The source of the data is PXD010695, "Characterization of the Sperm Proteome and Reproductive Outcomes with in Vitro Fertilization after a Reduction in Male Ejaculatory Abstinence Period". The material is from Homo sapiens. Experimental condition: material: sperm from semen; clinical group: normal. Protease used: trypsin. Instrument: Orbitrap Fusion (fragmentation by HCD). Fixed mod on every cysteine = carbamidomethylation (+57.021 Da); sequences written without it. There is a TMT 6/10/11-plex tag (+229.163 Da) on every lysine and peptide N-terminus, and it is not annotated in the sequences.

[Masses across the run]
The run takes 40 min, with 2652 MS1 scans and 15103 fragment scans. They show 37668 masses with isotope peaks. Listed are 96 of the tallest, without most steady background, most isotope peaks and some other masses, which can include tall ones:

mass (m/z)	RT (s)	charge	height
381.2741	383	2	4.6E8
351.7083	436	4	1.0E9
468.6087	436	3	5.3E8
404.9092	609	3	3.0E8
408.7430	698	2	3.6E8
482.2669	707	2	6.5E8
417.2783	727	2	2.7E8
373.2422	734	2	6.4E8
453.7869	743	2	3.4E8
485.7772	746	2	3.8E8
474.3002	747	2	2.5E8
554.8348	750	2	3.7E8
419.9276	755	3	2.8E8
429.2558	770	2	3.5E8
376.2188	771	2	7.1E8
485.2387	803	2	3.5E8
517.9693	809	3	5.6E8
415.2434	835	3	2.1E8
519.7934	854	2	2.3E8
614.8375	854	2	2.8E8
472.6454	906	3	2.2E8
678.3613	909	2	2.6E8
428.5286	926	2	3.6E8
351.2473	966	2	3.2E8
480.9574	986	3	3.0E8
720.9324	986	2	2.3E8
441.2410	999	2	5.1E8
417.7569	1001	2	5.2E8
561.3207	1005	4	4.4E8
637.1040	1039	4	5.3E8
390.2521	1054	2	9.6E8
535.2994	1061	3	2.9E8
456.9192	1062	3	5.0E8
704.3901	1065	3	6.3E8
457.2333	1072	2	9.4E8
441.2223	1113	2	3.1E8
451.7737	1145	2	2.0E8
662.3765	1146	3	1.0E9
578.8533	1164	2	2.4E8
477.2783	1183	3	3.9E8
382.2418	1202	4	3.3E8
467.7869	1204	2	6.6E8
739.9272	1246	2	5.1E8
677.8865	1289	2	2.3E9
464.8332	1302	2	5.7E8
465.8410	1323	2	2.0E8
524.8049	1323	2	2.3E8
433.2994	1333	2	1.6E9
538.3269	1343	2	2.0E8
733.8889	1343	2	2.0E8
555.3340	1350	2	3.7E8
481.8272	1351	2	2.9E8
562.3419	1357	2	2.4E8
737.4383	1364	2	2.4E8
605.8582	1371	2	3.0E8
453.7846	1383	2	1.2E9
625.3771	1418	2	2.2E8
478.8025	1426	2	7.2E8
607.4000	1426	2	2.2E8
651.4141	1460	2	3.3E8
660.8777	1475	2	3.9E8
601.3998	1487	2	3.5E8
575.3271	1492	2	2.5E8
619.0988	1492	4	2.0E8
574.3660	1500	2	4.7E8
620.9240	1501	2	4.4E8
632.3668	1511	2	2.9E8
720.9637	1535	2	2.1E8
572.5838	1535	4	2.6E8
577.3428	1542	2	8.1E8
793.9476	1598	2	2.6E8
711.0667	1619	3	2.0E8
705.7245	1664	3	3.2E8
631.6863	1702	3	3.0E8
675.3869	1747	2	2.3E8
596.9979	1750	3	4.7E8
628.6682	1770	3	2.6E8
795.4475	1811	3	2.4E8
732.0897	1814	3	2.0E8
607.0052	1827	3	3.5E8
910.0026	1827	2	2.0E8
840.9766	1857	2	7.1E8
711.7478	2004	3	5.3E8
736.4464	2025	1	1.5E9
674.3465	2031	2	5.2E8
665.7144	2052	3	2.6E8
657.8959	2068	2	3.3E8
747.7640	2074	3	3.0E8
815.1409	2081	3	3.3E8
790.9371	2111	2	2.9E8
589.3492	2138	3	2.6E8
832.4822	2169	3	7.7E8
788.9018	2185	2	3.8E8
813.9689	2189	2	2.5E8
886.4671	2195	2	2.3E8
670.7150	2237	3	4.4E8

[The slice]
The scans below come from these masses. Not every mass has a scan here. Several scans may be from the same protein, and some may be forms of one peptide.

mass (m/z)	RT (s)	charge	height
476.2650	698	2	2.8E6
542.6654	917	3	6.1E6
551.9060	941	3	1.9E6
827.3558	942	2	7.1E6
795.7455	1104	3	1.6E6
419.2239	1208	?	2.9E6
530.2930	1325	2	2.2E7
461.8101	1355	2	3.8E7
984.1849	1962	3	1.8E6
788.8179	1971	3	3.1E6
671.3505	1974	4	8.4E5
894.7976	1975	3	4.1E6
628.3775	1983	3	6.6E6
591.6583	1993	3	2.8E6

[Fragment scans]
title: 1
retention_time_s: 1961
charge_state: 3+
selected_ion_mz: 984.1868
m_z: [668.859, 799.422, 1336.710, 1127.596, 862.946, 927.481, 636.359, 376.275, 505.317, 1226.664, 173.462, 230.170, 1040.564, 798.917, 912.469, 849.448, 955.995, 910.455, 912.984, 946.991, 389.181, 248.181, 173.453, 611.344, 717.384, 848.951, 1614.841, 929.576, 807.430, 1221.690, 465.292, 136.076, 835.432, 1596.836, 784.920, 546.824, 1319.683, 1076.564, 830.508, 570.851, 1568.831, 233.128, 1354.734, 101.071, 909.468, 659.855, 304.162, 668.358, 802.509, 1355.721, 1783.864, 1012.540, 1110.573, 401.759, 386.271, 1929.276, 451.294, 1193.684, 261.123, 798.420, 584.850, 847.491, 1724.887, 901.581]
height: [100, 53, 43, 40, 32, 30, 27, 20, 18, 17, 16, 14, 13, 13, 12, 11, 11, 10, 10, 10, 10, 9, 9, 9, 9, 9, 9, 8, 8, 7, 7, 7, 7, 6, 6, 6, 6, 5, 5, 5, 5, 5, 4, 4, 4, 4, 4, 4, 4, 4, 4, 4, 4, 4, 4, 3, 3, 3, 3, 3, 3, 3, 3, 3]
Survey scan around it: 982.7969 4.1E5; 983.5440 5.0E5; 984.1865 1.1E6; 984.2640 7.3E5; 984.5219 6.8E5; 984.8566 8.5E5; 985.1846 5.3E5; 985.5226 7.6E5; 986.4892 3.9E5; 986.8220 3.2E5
Sequence: RFPSIVYEDPYQVSLQYMEK
Estimated probability: 99%
From: Testis-specific expressed protein 55 (TEX55, Q96M34)
Peaks accounted for: immonium Q = 101.07; immonium Y = 136.08; cleaved tag = 230.17; PY-CO internal = 233.13; PY internal = 261.12; y1 = 376.28; b1 = 386.27; PYQ internal = 389.18; b6++ = 465.29; y2 = 505.32; b7++ = 546.82; b8++ = 611.34; y3 = 636.36; b9-H2O++ = 659.86; b9++ = 668.86; b10++ = 717.38; b11++ = 798.92; y4 = 799.42; a5 = 802.51; b5 = 830.51; b12++ = 862.95; a6 = 901.58; y5-H2O = 909.47; y5-NH3 = 910.46; y5 = 927.48; b6 = 929.58; b14-H2O++ = 946.99; b14++ = 956.00; b15++ = 1012.54; y6 = 1040.56; b16++ = 1076.56; y7-NH3 = 1110.57; y7 = 1127.60; a8 = 1193.68; b8 = 1221.69; y8 = 1226.66; b9-NH3 = 1319.68; b9 = 1336.71; y9 = 1354.73; a11 = 1568.83; b11 = 1596.84; y11 = 1614.84; b12 = 1724.89

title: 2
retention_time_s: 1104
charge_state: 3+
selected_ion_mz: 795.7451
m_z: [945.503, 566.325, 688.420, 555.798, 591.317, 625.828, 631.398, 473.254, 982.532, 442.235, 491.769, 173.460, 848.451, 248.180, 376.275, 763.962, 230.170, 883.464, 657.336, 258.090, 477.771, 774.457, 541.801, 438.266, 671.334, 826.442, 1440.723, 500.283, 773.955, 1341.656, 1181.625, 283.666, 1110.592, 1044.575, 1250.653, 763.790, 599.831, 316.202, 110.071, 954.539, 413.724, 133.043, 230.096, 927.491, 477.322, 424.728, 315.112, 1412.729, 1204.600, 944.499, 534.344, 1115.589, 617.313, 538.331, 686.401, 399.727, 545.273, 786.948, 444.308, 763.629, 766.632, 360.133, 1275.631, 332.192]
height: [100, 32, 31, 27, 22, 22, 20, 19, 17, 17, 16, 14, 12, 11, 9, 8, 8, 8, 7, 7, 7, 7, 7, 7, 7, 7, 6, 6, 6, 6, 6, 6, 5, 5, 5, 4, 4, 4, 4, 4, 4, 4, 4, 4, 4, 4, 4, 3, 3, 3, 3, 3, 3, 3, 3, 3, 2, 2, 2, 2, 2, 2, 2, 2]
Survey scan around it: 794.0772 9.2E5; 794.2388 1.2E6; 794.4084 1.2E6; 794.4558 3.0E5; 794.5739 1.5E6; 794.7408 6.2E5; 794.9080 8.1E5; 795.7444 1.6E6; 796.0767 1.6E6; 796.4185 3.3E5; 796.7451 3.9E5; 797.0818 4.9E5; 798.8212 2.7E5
Sequence: AHQPYGVQACVPCGPGTK
Estimated probability: 99%
From: Endosome/lysosome-associated apoptosis and autophagy regulator 1 (ELAPOR1, Q6UXG2)
Peaks accounted for: immonium H = 110.07; immonium C(cam) = 133.04; PC-CO internal = 230.10; cleaved tag = 230.17; PC internal = 258.09; b3++ = 283.67; PCG internal = 315.11; y4++ = 316.20; b4++ = 332.19; QAC internal = 360.13; y1 = 376.28; b5++ = 413.72; y6++ = 424.73; b2 = 438.27; b6++ = 442.24; y7++ = 473.25; y2 = 477.32; b7++ = 491.77; y3 = 534.34; a3 = 538.33; PYGVQ internal = 545.27; b8++ = 555.80; b3 = 566.33; b9++ = 591.32; y4 = 631.40; b10++ = 671.33; y5 = 688.42; b5 = 826.44; y6 = 848.45; b6 = 883.46; y7-H2O = 927.49; y7 = 945.50; a7 = 954.54; b7 = 982.53; y8 = 1044.58; b8 = 1110.59; b9 = 1181.63; y9 = 1204.60; y10 = 1275.63; b10 = 1341.66; a11 = 1412.73; b11 = 1440.72

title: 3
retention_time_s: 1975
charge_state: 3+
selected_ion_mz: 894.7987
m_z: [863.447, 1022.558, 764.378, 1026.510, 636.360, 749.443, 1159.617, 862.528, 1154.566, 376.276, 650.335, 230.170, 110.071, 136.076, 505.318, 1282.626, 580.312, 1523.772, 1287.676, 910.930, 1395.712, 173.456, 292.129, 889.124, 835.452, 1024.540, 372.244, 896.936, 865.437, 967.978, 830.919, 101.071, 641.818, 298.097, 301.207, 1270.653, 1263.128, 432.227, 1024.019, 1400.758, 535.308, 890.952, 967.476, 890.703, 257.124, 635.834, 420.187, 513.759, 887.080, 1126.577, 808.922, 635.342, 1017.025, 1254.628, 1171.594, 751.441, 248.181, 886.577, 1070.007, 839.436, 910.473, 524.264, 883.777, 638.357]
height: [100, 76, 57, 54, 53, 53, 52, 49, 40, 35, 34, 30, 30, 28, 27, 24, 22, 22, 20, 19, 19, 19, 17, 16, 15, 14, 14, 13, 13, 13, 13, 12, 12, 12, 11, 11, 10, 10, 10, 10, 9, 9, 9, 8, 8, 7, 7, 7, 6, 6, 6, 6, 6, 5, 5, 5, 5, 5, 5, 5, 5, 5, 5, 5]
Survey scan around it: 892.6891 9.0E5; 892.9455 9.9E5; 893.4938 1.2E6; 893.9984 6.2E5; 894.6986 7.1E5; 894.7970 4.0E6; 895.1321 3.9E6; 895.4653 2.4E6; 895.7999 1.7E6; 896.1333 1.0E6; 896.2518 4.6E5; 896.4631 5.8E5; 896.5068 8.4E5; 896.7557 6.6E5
Sequence: AAYDNVYQQLQHCLLMEK
Estimated probability: 99%
From: Coiled-coil domain-containing protein 63 (CCDC63, Q8NA47)
Peaks accounted for: immonium Q = 101.07; immonium H = 110.07; immonium Y = 136.08; cleaved tag = 230.17; QQ internal = 257.12; YQ internal = 292.13; HC internal = 298.10; b1 = 301.21; b2 = 372.24; y1 = 376.28; YQQ internal = 420.19; y2 = 505.32; HCLL internal = 524.26; b3 = 535.31; y7++ = 580.31; y8-H2O++ = 635.34; y8-NH3++ = 635.83; y3 = 636.36; b4 = 650.34; y4 = 749.44; b5 = 764.38; b12++ = 830.92; a6 = 835.45; y5 = 862.53; b6 = 863.45; parent-NH3+++ = 889.12; y12++ = 910.47; b13++ = 910.93; b14++ = 967.48; b14++ isotope = 967.98; y14++ = 1017.03; y6 = 1022.56; b15++ = 1024.02; b7 = 1026.51; a8 = 1126.58; b8 = 1154.57; y7 = 1159.62; a9 = 1254.63; y8-NH3 = 1270.65; b9 = 1282.63; y8 = 1287.68; b10 = 1395.71; y9 = 1400.76; b11 = 1523.77

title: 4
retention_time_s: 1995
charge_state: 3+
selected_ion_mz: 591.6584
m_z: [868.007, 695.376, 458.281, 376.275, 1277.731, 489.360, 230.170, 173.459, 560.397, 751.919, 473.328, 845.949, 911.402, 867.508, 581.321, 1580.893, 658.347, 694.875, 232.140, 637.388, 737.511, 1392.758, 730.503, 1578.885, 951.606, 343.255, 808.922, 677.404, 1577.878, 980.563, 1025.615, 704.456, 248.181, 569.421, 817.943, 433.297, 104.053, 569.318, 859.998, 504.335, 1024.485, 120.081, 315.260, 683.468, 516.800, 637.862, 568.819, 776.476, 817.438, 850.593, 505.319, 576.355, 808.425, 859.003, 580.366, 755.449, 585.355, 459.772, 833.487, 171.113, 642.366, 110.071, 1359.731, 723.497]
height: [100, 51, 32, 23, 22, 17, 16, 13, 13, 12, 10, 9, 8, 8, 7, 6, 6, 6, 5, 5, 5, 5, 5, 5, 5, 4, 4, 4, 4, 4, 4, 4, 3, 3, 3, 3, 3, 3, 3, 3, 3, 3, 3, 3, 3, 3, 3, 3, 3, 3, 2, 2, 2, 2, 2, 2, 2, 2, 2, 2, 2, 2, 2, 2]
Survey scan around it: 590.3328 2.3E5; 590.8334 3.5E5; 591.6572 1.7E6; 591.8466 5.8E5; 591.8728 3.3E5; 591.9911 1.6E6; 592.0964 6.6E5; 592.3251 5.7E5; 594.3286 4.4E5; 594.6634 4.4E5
Sequence: no peptide assigned

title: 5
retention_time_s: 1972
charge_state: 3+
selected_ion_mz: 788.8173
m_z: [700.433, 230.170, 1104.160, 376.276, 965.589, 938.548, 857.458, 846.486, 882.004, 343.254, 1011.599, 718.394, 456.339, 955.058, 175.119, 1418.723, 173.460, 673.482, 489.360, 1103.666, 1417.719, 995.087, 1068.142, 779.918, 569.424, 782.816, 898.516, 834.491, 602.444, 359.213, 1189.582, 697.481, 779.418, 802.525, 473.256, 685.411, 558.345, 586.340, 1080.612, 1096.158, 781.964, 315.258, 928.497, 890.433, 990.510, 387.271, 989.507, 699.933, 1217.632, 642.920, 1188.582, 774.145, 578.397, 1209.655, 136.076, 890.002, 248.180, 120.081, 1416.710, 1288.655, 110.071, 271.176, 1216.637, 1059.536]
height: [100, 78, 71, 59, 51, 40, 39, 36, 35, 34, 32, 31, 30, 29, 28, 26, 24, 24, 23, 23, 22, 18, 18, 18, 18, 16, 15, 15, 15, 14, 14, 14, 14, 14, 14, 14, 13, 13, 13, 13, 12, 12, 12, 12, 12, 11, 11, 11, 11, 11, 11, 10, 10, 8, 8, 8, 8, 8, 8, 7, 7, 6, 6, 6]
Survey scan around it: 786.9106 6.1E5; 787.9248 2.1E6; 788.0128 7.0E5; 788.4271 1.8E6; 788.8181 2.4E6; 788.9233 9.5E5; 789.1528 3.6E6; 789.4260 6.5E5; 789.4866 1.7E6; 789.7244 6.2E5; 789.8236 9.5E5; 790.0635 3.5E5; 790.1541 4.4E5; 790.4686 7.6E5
Sequence: LLLQTKEDYEALIK
Estimated probability: 99%
From: Coiled-coil domain-containing protein 63 (CCDC63, Q8NA47)
Peaks accounted for: immonium Y = 136.08; cleaved tag = 230.17; a1 = 315.26; b1 = 343.25; y1 = 376.28; b2 = 456.34; y2 = 489.36; b3 = 569.42; b6++ = 578.40; y3 = 602.44; b7++ = 642.92; y4 = 673.48; b4 = 697.48; b8++ = 700.43; b9++ = 781.96; parent-H2O+++ = 782.82; y5 = 802.53; y10++ = 834.49; b10++ = 846.49; b11++ = 882.00; y11-NH3++ = 890.00; y11++ = 898.52; b12++ = 938.55; y12++ = 955.06; y6 = 965.59; b13++ = 995.09; y13++ = 1011.60; y7 = 1080.61; y8 = 1209.66
Apparently also in the isolation window: ENIVGDAMEVLR, 2+, precursor 787.92. Ions: y1 = 175.12; y3 = 387.27; b2 = 473.26; b3 = 586.34; b4 = 685.41; y6 = 718.39; b6 = 857.46; b7 = 928.50; y9 = 989.51; b8 = 1059.54; b9 = 1188.58; y11 = 1216.64

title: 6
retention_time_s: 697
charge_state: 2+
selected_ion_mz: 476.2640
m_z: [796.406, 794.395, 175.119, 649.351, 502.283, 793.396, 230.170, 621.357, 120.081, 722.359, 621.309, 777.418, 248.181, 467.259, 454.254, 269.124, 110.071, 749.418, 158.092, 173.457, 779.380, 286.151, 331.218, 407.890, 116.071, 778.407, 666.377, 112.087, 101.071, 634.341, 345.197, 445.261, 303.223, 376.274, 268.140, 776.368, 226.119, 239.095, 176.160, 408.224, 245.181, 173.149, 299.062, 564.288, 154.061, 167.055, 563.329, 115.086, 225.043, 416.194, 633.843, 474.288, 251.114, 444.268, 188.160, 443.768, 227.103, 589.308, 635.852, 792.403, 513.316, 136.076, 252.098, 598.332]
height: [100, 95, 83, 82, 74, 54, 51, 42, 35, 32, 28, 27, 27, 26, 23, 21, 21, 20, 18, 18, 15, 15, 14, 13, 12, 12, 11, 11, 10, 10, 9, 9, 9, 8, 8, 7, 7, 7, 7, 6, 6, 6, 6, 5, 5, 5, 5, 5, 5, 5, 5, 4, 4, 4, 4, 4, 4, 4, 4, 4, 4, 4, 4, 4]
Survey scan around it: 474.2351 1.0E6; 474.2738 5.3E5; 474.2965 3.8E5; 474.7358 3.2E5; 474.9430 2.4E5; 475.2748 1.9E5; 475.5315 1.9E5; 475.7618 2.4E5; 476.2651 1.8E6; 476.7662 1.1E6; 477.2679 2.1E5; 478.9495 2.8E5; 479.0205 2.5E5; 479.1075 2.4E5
Sequence: TGGGFQR
Estimated probability: 99%
From: Nuclear pore complex protein Nup205 (NUP205, Q92621)
Peaks accounted for: immonium Q = 101.07; immonium R-NH3 = 112.09; immonium F = 120.08; y1-NH3 = 158.09; y1 = 175.12; cleaved tag = 230.17; y2-NH3 = 286.15; a1 = 303.22; b1 = 331.22; b3 = 445.26; parent-H2O++ = 467.26; a4 = 474.29; b4 = 502.28; y5 = 564.29; y6 = 621.31; a5 = 621.36; b5 = 649.35

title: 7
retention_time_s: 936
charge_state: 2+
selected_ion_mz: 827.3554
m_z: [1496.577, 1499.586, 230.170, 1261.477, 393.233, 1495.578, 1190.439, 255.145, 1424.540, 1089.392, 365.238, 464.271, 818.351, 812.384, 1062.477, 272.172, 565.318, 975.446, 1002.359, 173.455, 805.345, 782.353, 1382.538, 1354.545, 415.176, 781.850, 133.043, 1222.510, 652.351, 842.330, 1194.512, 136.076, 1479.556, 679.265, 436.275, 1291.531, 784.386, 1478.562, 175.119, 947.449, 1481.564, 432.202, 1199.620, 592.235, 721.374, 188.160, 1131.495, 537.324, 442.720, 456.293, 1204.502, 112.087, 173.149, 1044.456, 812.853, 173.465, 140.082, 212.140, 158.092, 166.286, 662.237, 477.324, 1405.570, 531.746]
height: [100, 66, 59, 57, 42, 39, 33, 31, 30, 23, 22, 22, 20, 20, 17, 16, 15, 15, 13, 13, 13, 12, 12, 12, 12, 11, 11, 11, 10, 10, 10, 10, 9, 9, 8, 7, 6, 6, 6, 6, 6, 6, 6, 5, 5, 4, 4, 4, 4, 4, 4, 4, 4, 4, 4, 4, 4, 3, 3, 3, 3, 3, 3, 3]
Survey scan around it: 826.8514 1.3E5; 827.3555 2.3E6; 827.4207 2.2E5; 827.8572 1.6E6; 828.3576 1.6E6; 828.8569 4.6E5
Sequence: YATSCYSCCPR
Estimated probability: 99%
From: Bifunctional coenzyme A synthase (COASY, Q13057)
Peaks accounted for: immonium R-NH3 = 112.09; immonium C(cam) = 133.04; immonium Y = 136.08; y1-NH3 = 158.09; y1 = 175.12; cleaved tag = 230.17; y2-NH3 = 255.15; y2 = 272.17; a1 = 365.24; b1 = 393.23; y3-NH3 = 415.18; y3 = 432.20; a2 = 436.28; b2 = 464.27; a3 = 537.32; b3 = 565.32; y4 = 592.24; b4 = 652.35; y5-NH3 = 662.24; y5 = 679.27; a5 = 784.39; b5 = 812.38; parent-H2O++ = 818.35; y6 = 842.33; a6 = 947.45; b6 = 975.45; y7 = 1002.36; b7 = 1062.48; y8 = 1089.39; y9 = 1190.44; a8 = 1194.51; b8-H2O = 1204.50; b8 = 1222.51; y10 = 1261.48; a9 = 1354.55; b9 = 1382.54

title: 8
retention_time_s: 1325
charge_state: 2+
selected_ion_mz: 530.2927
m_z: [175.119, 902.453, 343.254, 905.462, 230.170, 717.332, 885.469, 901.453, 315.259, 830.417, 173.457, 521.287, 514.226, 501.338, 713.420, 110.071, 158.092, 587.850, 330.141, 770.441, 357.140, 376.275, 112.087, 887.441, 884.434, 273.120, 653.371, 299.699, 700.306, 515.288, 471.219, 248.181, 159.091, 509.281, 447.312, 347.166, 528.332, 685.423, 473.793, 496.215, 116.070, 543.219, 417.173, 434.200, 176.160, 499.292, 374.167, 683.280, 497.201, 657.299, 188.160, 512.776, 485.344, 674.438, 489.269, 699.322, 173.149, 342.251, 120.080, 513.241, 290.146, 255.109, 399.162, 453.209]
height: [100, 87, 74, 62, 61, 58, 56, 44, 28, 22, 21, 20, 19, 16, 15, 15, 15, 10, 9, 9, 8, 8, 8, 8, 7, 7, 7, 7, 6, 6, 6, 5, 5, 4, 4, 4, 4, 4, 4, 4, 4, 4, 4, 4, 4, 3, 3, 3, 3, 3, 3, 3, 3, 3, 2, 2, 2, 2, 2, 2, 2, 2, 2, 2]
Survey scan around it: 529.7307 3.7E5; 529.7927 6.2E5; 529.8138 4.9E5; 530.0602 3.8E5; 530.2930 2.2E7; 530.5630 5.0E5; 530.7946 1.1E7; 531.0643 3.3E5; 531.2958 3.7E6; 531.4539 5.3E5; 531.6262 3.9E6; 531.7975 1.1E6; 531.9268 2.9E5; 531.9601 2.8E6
Sequence: LWPSGDR
Estimated probability: 98%
From: Bifunctional phosphoribosylaminoimidazole carboxylase/phosphoribosylaminoimidazole succinocarboxamide synthetase (PAICS, P22234)
Peaks accounted for: immonium R-NH3 = 112.09; y1-NH3 = 158.09; immonium W = 159.09; y1 = 175.12; cleaved tag = 230.17; y2-NH3 = 273.12; y2 = 290.15; a1 = 315.26; y3-NH3 = 330.14; b1 = 343.25; y3 = 347.17; PSGD internal = 357.14; y4-NH3 = 417.17; y4 = 434.20; a2 = 501.34; y5-H2O = 513.24; y5-NH3 = 514.23; parent-H2O++ = 521.29; a4 = 685.42; y6-H2O = 699.32; y6-NH3 = 700.31; b4 = 713.42; y6 = 717.33; b5 = 770.44; b6 = 885.47

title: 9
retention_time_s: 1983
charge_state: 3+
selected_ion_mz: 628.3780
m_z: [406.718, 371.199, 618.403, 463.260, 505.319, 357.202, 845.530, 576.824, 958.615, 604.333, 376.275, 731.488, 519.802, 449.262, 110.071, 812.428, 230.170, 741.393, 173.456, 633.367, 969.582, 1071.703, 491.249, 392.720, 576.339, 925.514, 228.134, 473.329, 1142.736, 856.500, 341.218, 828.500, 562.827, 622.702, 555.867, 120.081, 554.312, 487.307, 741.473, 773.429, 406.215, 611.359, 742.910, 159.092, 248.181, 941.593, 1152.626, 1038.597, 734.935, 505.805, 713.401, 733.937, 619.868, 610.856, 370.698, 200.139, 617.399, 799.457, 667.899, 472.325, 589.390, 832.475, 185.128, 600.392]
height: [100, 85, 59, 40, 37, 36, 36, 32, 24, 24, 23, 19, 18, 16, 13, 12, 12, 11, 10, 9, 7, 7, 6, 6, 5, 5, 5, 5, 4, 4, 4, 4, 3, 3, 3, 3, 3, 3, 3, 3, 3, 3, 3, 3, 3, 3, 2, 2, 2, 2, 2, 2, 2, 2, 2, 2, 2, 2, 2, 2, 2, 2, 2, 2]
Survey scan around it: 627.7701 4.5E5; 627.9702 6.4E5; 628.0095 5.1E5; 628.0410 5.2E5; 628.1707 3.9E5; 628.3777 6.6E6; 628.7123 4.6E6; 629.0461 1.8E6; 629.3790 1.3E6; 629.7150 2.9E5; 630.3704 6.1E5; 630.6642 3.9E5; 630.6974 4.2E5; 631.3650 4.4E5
Sequence: TCLHAILNILEK
Estimated probability: 99%
From: Nuclear pore complex protein Nup205 (NUP205, Q92621)
Peaks accounted for: immonium H = 110.07; AI internal = 185.13; LN-CO internal = 200.14; LN internal = 228.13; cleaved tag = 230.17; ILN internal = 341.22; b4++ = 371.20; y1 = 376.28; b5++ = 406.72; b6++ = 463.26; y2-H2O = 487.31; b2 = 491.25; y2 = 505.32; b7++ = 519.80; a3 = 576.34; b8++ = 576.82; y3-H2O = 600.39; b3 = 604.33; y3 = 618.40; parent-NH3+++ = 622.70; b9++ = 633.37; a4 = 713.40; y4 = 731.49; b4 = 741.39; b5 = 812.43; y5-NH3 = 828.50; y5 = 845.53; b6 = 925.51; y6-NH3 = 941.59; y6 = 958.62; b7 = 1038.60; y7 = 1071.70; y8 = 1142.74

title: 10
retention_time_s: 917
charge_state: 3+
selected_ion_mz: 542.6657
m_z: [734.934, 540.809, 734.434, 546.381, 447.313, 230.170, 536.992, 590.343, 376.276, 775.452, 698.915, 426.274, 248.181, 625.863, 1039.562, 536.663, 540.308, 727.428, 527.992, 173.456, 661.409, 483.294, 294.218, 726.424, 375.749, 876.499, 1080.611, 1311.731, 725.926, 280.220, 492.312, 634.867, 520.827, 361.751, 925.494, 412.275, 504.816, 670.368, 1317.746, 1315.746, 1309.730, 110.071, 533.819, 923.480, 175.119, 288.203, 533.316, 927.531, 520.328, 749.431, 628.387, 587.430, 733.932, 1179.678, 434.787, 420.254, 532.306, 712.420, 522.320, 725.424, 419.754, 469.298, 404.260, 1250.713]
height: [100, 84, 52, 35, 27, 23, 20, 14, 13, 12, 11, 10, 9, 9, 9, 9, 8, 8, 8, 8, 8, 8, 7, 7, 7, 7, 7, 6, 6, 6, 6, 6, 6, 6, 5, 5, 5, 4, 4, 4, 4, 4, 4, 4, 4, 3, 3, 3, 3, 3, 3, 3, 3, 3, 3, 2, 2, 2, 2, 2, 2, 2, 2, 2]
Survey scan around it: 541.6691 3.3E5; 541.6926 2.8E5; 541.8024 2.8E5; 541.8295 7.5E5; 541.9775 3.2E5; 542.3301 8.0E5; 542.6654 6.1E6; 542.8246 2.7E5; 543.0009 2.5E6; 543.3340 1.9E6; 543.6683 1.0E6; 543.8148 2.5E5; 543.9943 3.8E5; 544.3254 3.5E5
Sequence: KYTNDVAK
Estimated probability: 99%
From: Endosome/lysosome-associated apoptosis and autophagy regulator 1 (ELAPOR1, Q6UXG2)
Peaks accounted for: cleaved tag = 230.17; b1++ = 294.22; b2++ = 375.75; y1 = 376.28; b3++ = 426.27; y2 = 447.31; b4++ = 483.29; parent-H2O+++ = 536.66; parent-NH3+++ = 536.99; b5++ = 540.81; y3 = 546.38; b1 = 587.43; b6++ = 590.34; b7++ = 625.86; y4 = 661.41; y5 = 775.45; y6 = 876.50; y7 = 1039.56; b5 = 1080.61; b6 = 1179.68; b7 = 1250.71

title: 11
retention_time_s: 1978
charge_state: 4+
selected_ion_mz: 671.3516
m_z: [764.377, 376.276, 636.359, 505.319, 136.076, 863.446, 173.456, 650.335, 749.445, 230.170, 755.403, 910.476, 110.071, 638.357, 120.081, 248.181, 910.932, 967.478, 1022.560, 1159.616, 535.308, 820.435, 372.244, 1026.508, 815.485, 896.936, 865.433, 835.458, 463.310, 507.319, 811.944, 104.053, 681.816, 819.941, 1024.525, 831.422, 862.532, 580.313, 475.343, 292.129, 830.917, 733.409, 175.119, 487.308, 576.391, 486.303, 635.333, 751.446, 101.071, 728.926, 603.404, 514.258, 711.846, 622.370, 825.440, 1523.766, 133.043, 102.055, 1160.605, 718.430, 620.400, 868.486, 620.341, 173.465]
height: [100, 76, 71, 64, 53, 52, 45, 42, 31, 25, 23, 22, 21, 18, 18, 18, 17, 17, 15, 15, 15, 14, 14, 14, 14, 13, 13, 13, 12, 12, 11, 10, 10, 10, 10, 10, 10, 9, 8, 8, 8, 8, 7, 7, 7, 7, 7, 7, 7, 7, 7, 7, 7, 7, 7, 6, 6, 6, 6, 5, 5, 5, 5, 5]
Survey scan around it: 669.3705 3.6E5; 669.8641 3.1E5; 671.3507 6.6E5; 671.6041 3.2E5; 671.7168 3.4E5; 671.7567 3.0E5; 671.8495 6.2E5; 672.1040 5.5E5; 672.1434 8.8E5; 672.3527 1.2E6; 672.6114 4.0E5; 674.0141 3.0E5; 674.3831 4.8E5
Same neutral mass as scan 3, at another charge and at about the same time. Recurring here: scan 3's y2, y3, y4, y5, y6, y7, y7++ and y12++.
Sequence: AAYDNVYQQLQHCLLMEK
Estimated probability: 99%
From: Coiled-coil domain-containing protein 63 (CCDC63, Q8NA47)
Peaks accounted for: immonium Q = 101.07; immonium E = 102.06; immonium M = 104.05; immonium H = 110.07; immonium C(cam) = 133.04; immonium Y = 136.08; cleaved tag = 230.17; YQ internal = 292.13; b2 = 372.24; y1 = 376.28; y2-H2O = 487.31; y2 = 505.32; b3 = 535.31; y7++ = 580.31; y8-H2O++ = 635.33; y3 = 636.36; b4 = 650.34; y4 = 749.45; b5 = 764.38; y11-H2O++ = 819.94; y11-NH3++ = 820.44; b12++ = 830.92; b12++ isotope = 831.42; y5 = 862.53; b6 = 863.45; y12++ = 910.48; b13++ = 910.93; b14++ = 967.48; y6 = 1022.56; b7 = 1026.51; y7 = 1159.62; b11 = 1523.77

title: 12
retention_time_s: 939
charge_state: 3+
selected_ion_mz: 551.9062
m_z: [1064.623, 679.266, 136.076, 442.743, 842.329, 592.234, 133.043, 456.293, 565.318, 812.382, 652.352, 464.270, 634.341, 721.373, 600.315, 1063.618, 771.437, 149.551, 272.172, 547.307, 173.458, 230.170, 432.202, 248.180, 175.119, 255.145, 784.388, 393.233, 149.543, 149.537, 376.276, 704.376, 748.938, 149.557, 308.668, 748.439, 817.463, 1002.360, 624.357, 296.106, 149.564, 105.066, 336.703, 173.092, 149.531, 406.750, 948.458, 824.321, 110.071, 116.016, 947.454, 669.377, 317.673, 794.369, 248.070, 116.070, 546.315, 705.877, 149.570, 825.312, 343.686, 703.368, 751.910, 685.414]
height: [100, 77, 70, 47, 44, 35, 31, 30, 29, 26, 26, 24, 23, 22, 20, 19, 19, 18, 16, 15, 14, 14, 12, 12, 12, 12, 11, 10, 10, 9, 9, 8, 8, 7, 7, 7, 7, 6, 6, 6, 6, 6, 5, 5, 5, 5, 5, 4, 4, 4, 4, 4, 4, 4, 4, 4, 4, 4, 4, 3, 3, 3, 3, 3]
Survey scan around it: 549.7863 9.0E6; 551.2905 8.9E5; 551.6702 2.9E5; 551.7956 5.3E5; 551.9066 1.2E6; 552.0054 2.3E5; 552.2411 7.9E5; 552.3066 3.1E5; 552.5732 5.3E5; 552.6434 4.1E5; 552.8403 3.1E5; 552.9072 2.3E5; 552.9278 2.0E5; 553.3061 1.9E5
The same neutral mass as scan 7, at another charge and at about the same time. Recurring here: that scan's b5, y1, y2, y3, y4, y5, y6 and y7.
Sequence: YATSCYSCCPR
Estimated probability: 99%
From: Bifunctional coenzyme A synthase (COASY, Q13057)
Peaks accounted for: immonium C(cam) = 133.04; immonium Y = 136.08; AT internal = 173.09; y1 = 175.12; cleaved tag = 230.17; SC internal = 248.07; y2-NH3 = 255.15; y2 = 272.17; b1 = 393.23; y3 = 432.20; b2 = 464.27; b3-H2O = 547.31; b3 = 565.32; y4 = 592.23; a4 = 624.36; b4-H2O = 634.34; b4 = 652.35; y5 = 679.27; a5 = 784.39; b5-H2O = 794.37; b5 = 812.38; y6-H2O = 824.32; y6 = 842.33; y7 = 1002.36

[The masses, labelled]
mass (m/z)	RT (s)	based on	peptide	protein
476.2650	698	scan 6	TGGGFQR	NUP205
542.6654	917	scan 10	KYTNDVAK	ELAPOR1
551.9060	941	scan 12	YATSCYSCCPR	COASY
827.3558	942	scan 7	YATSCYSCCPR	COASY
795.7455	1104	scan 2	AHQPYGVQACVPCGPGTK	ELAPOR1
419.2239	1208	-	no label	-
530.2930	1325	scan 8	LWPSGDR	PAICS
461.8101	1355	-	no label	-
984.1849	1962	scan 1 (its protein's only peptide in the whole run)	RFPSIVYEDPYQVSLQYMEK	TEX55 (rests on one peptide)
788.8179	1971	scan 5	LLLQTKEDYEALIK	CCDC63
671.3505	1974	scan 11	AAYDNVYQQLQHCLLMEK	CCDC63
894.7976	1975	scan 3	AAYDNVYQQLQHCLLMEK	CCDC63
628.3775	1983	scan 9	TCLHAILNILEK	NUP205
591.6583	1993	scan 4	no label	-

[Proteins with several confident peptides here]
- Scans 2 and 10: 2 peptides of Endosome/lysosome-associated apoptosis and autophagy regulator 1 (ELAPOR1, Q6UXG2). These scans cover residues 564-571 and 629-646 of its 1013 residues.
- Scans 3, 5 and 11: 2 peptides of Coiled-coil domain-containing protein 63 (CCDC63, Q8NA47). These scans cover residues 98-111 and 190-207 of its 563 residues.
- Scans 6 and 9: 2 peptides of Nuclear pore complex protein Nup205 (NUP205, Q92621). These scans cover residues 1031-1042 and 1410-1416 of its 2012 residues.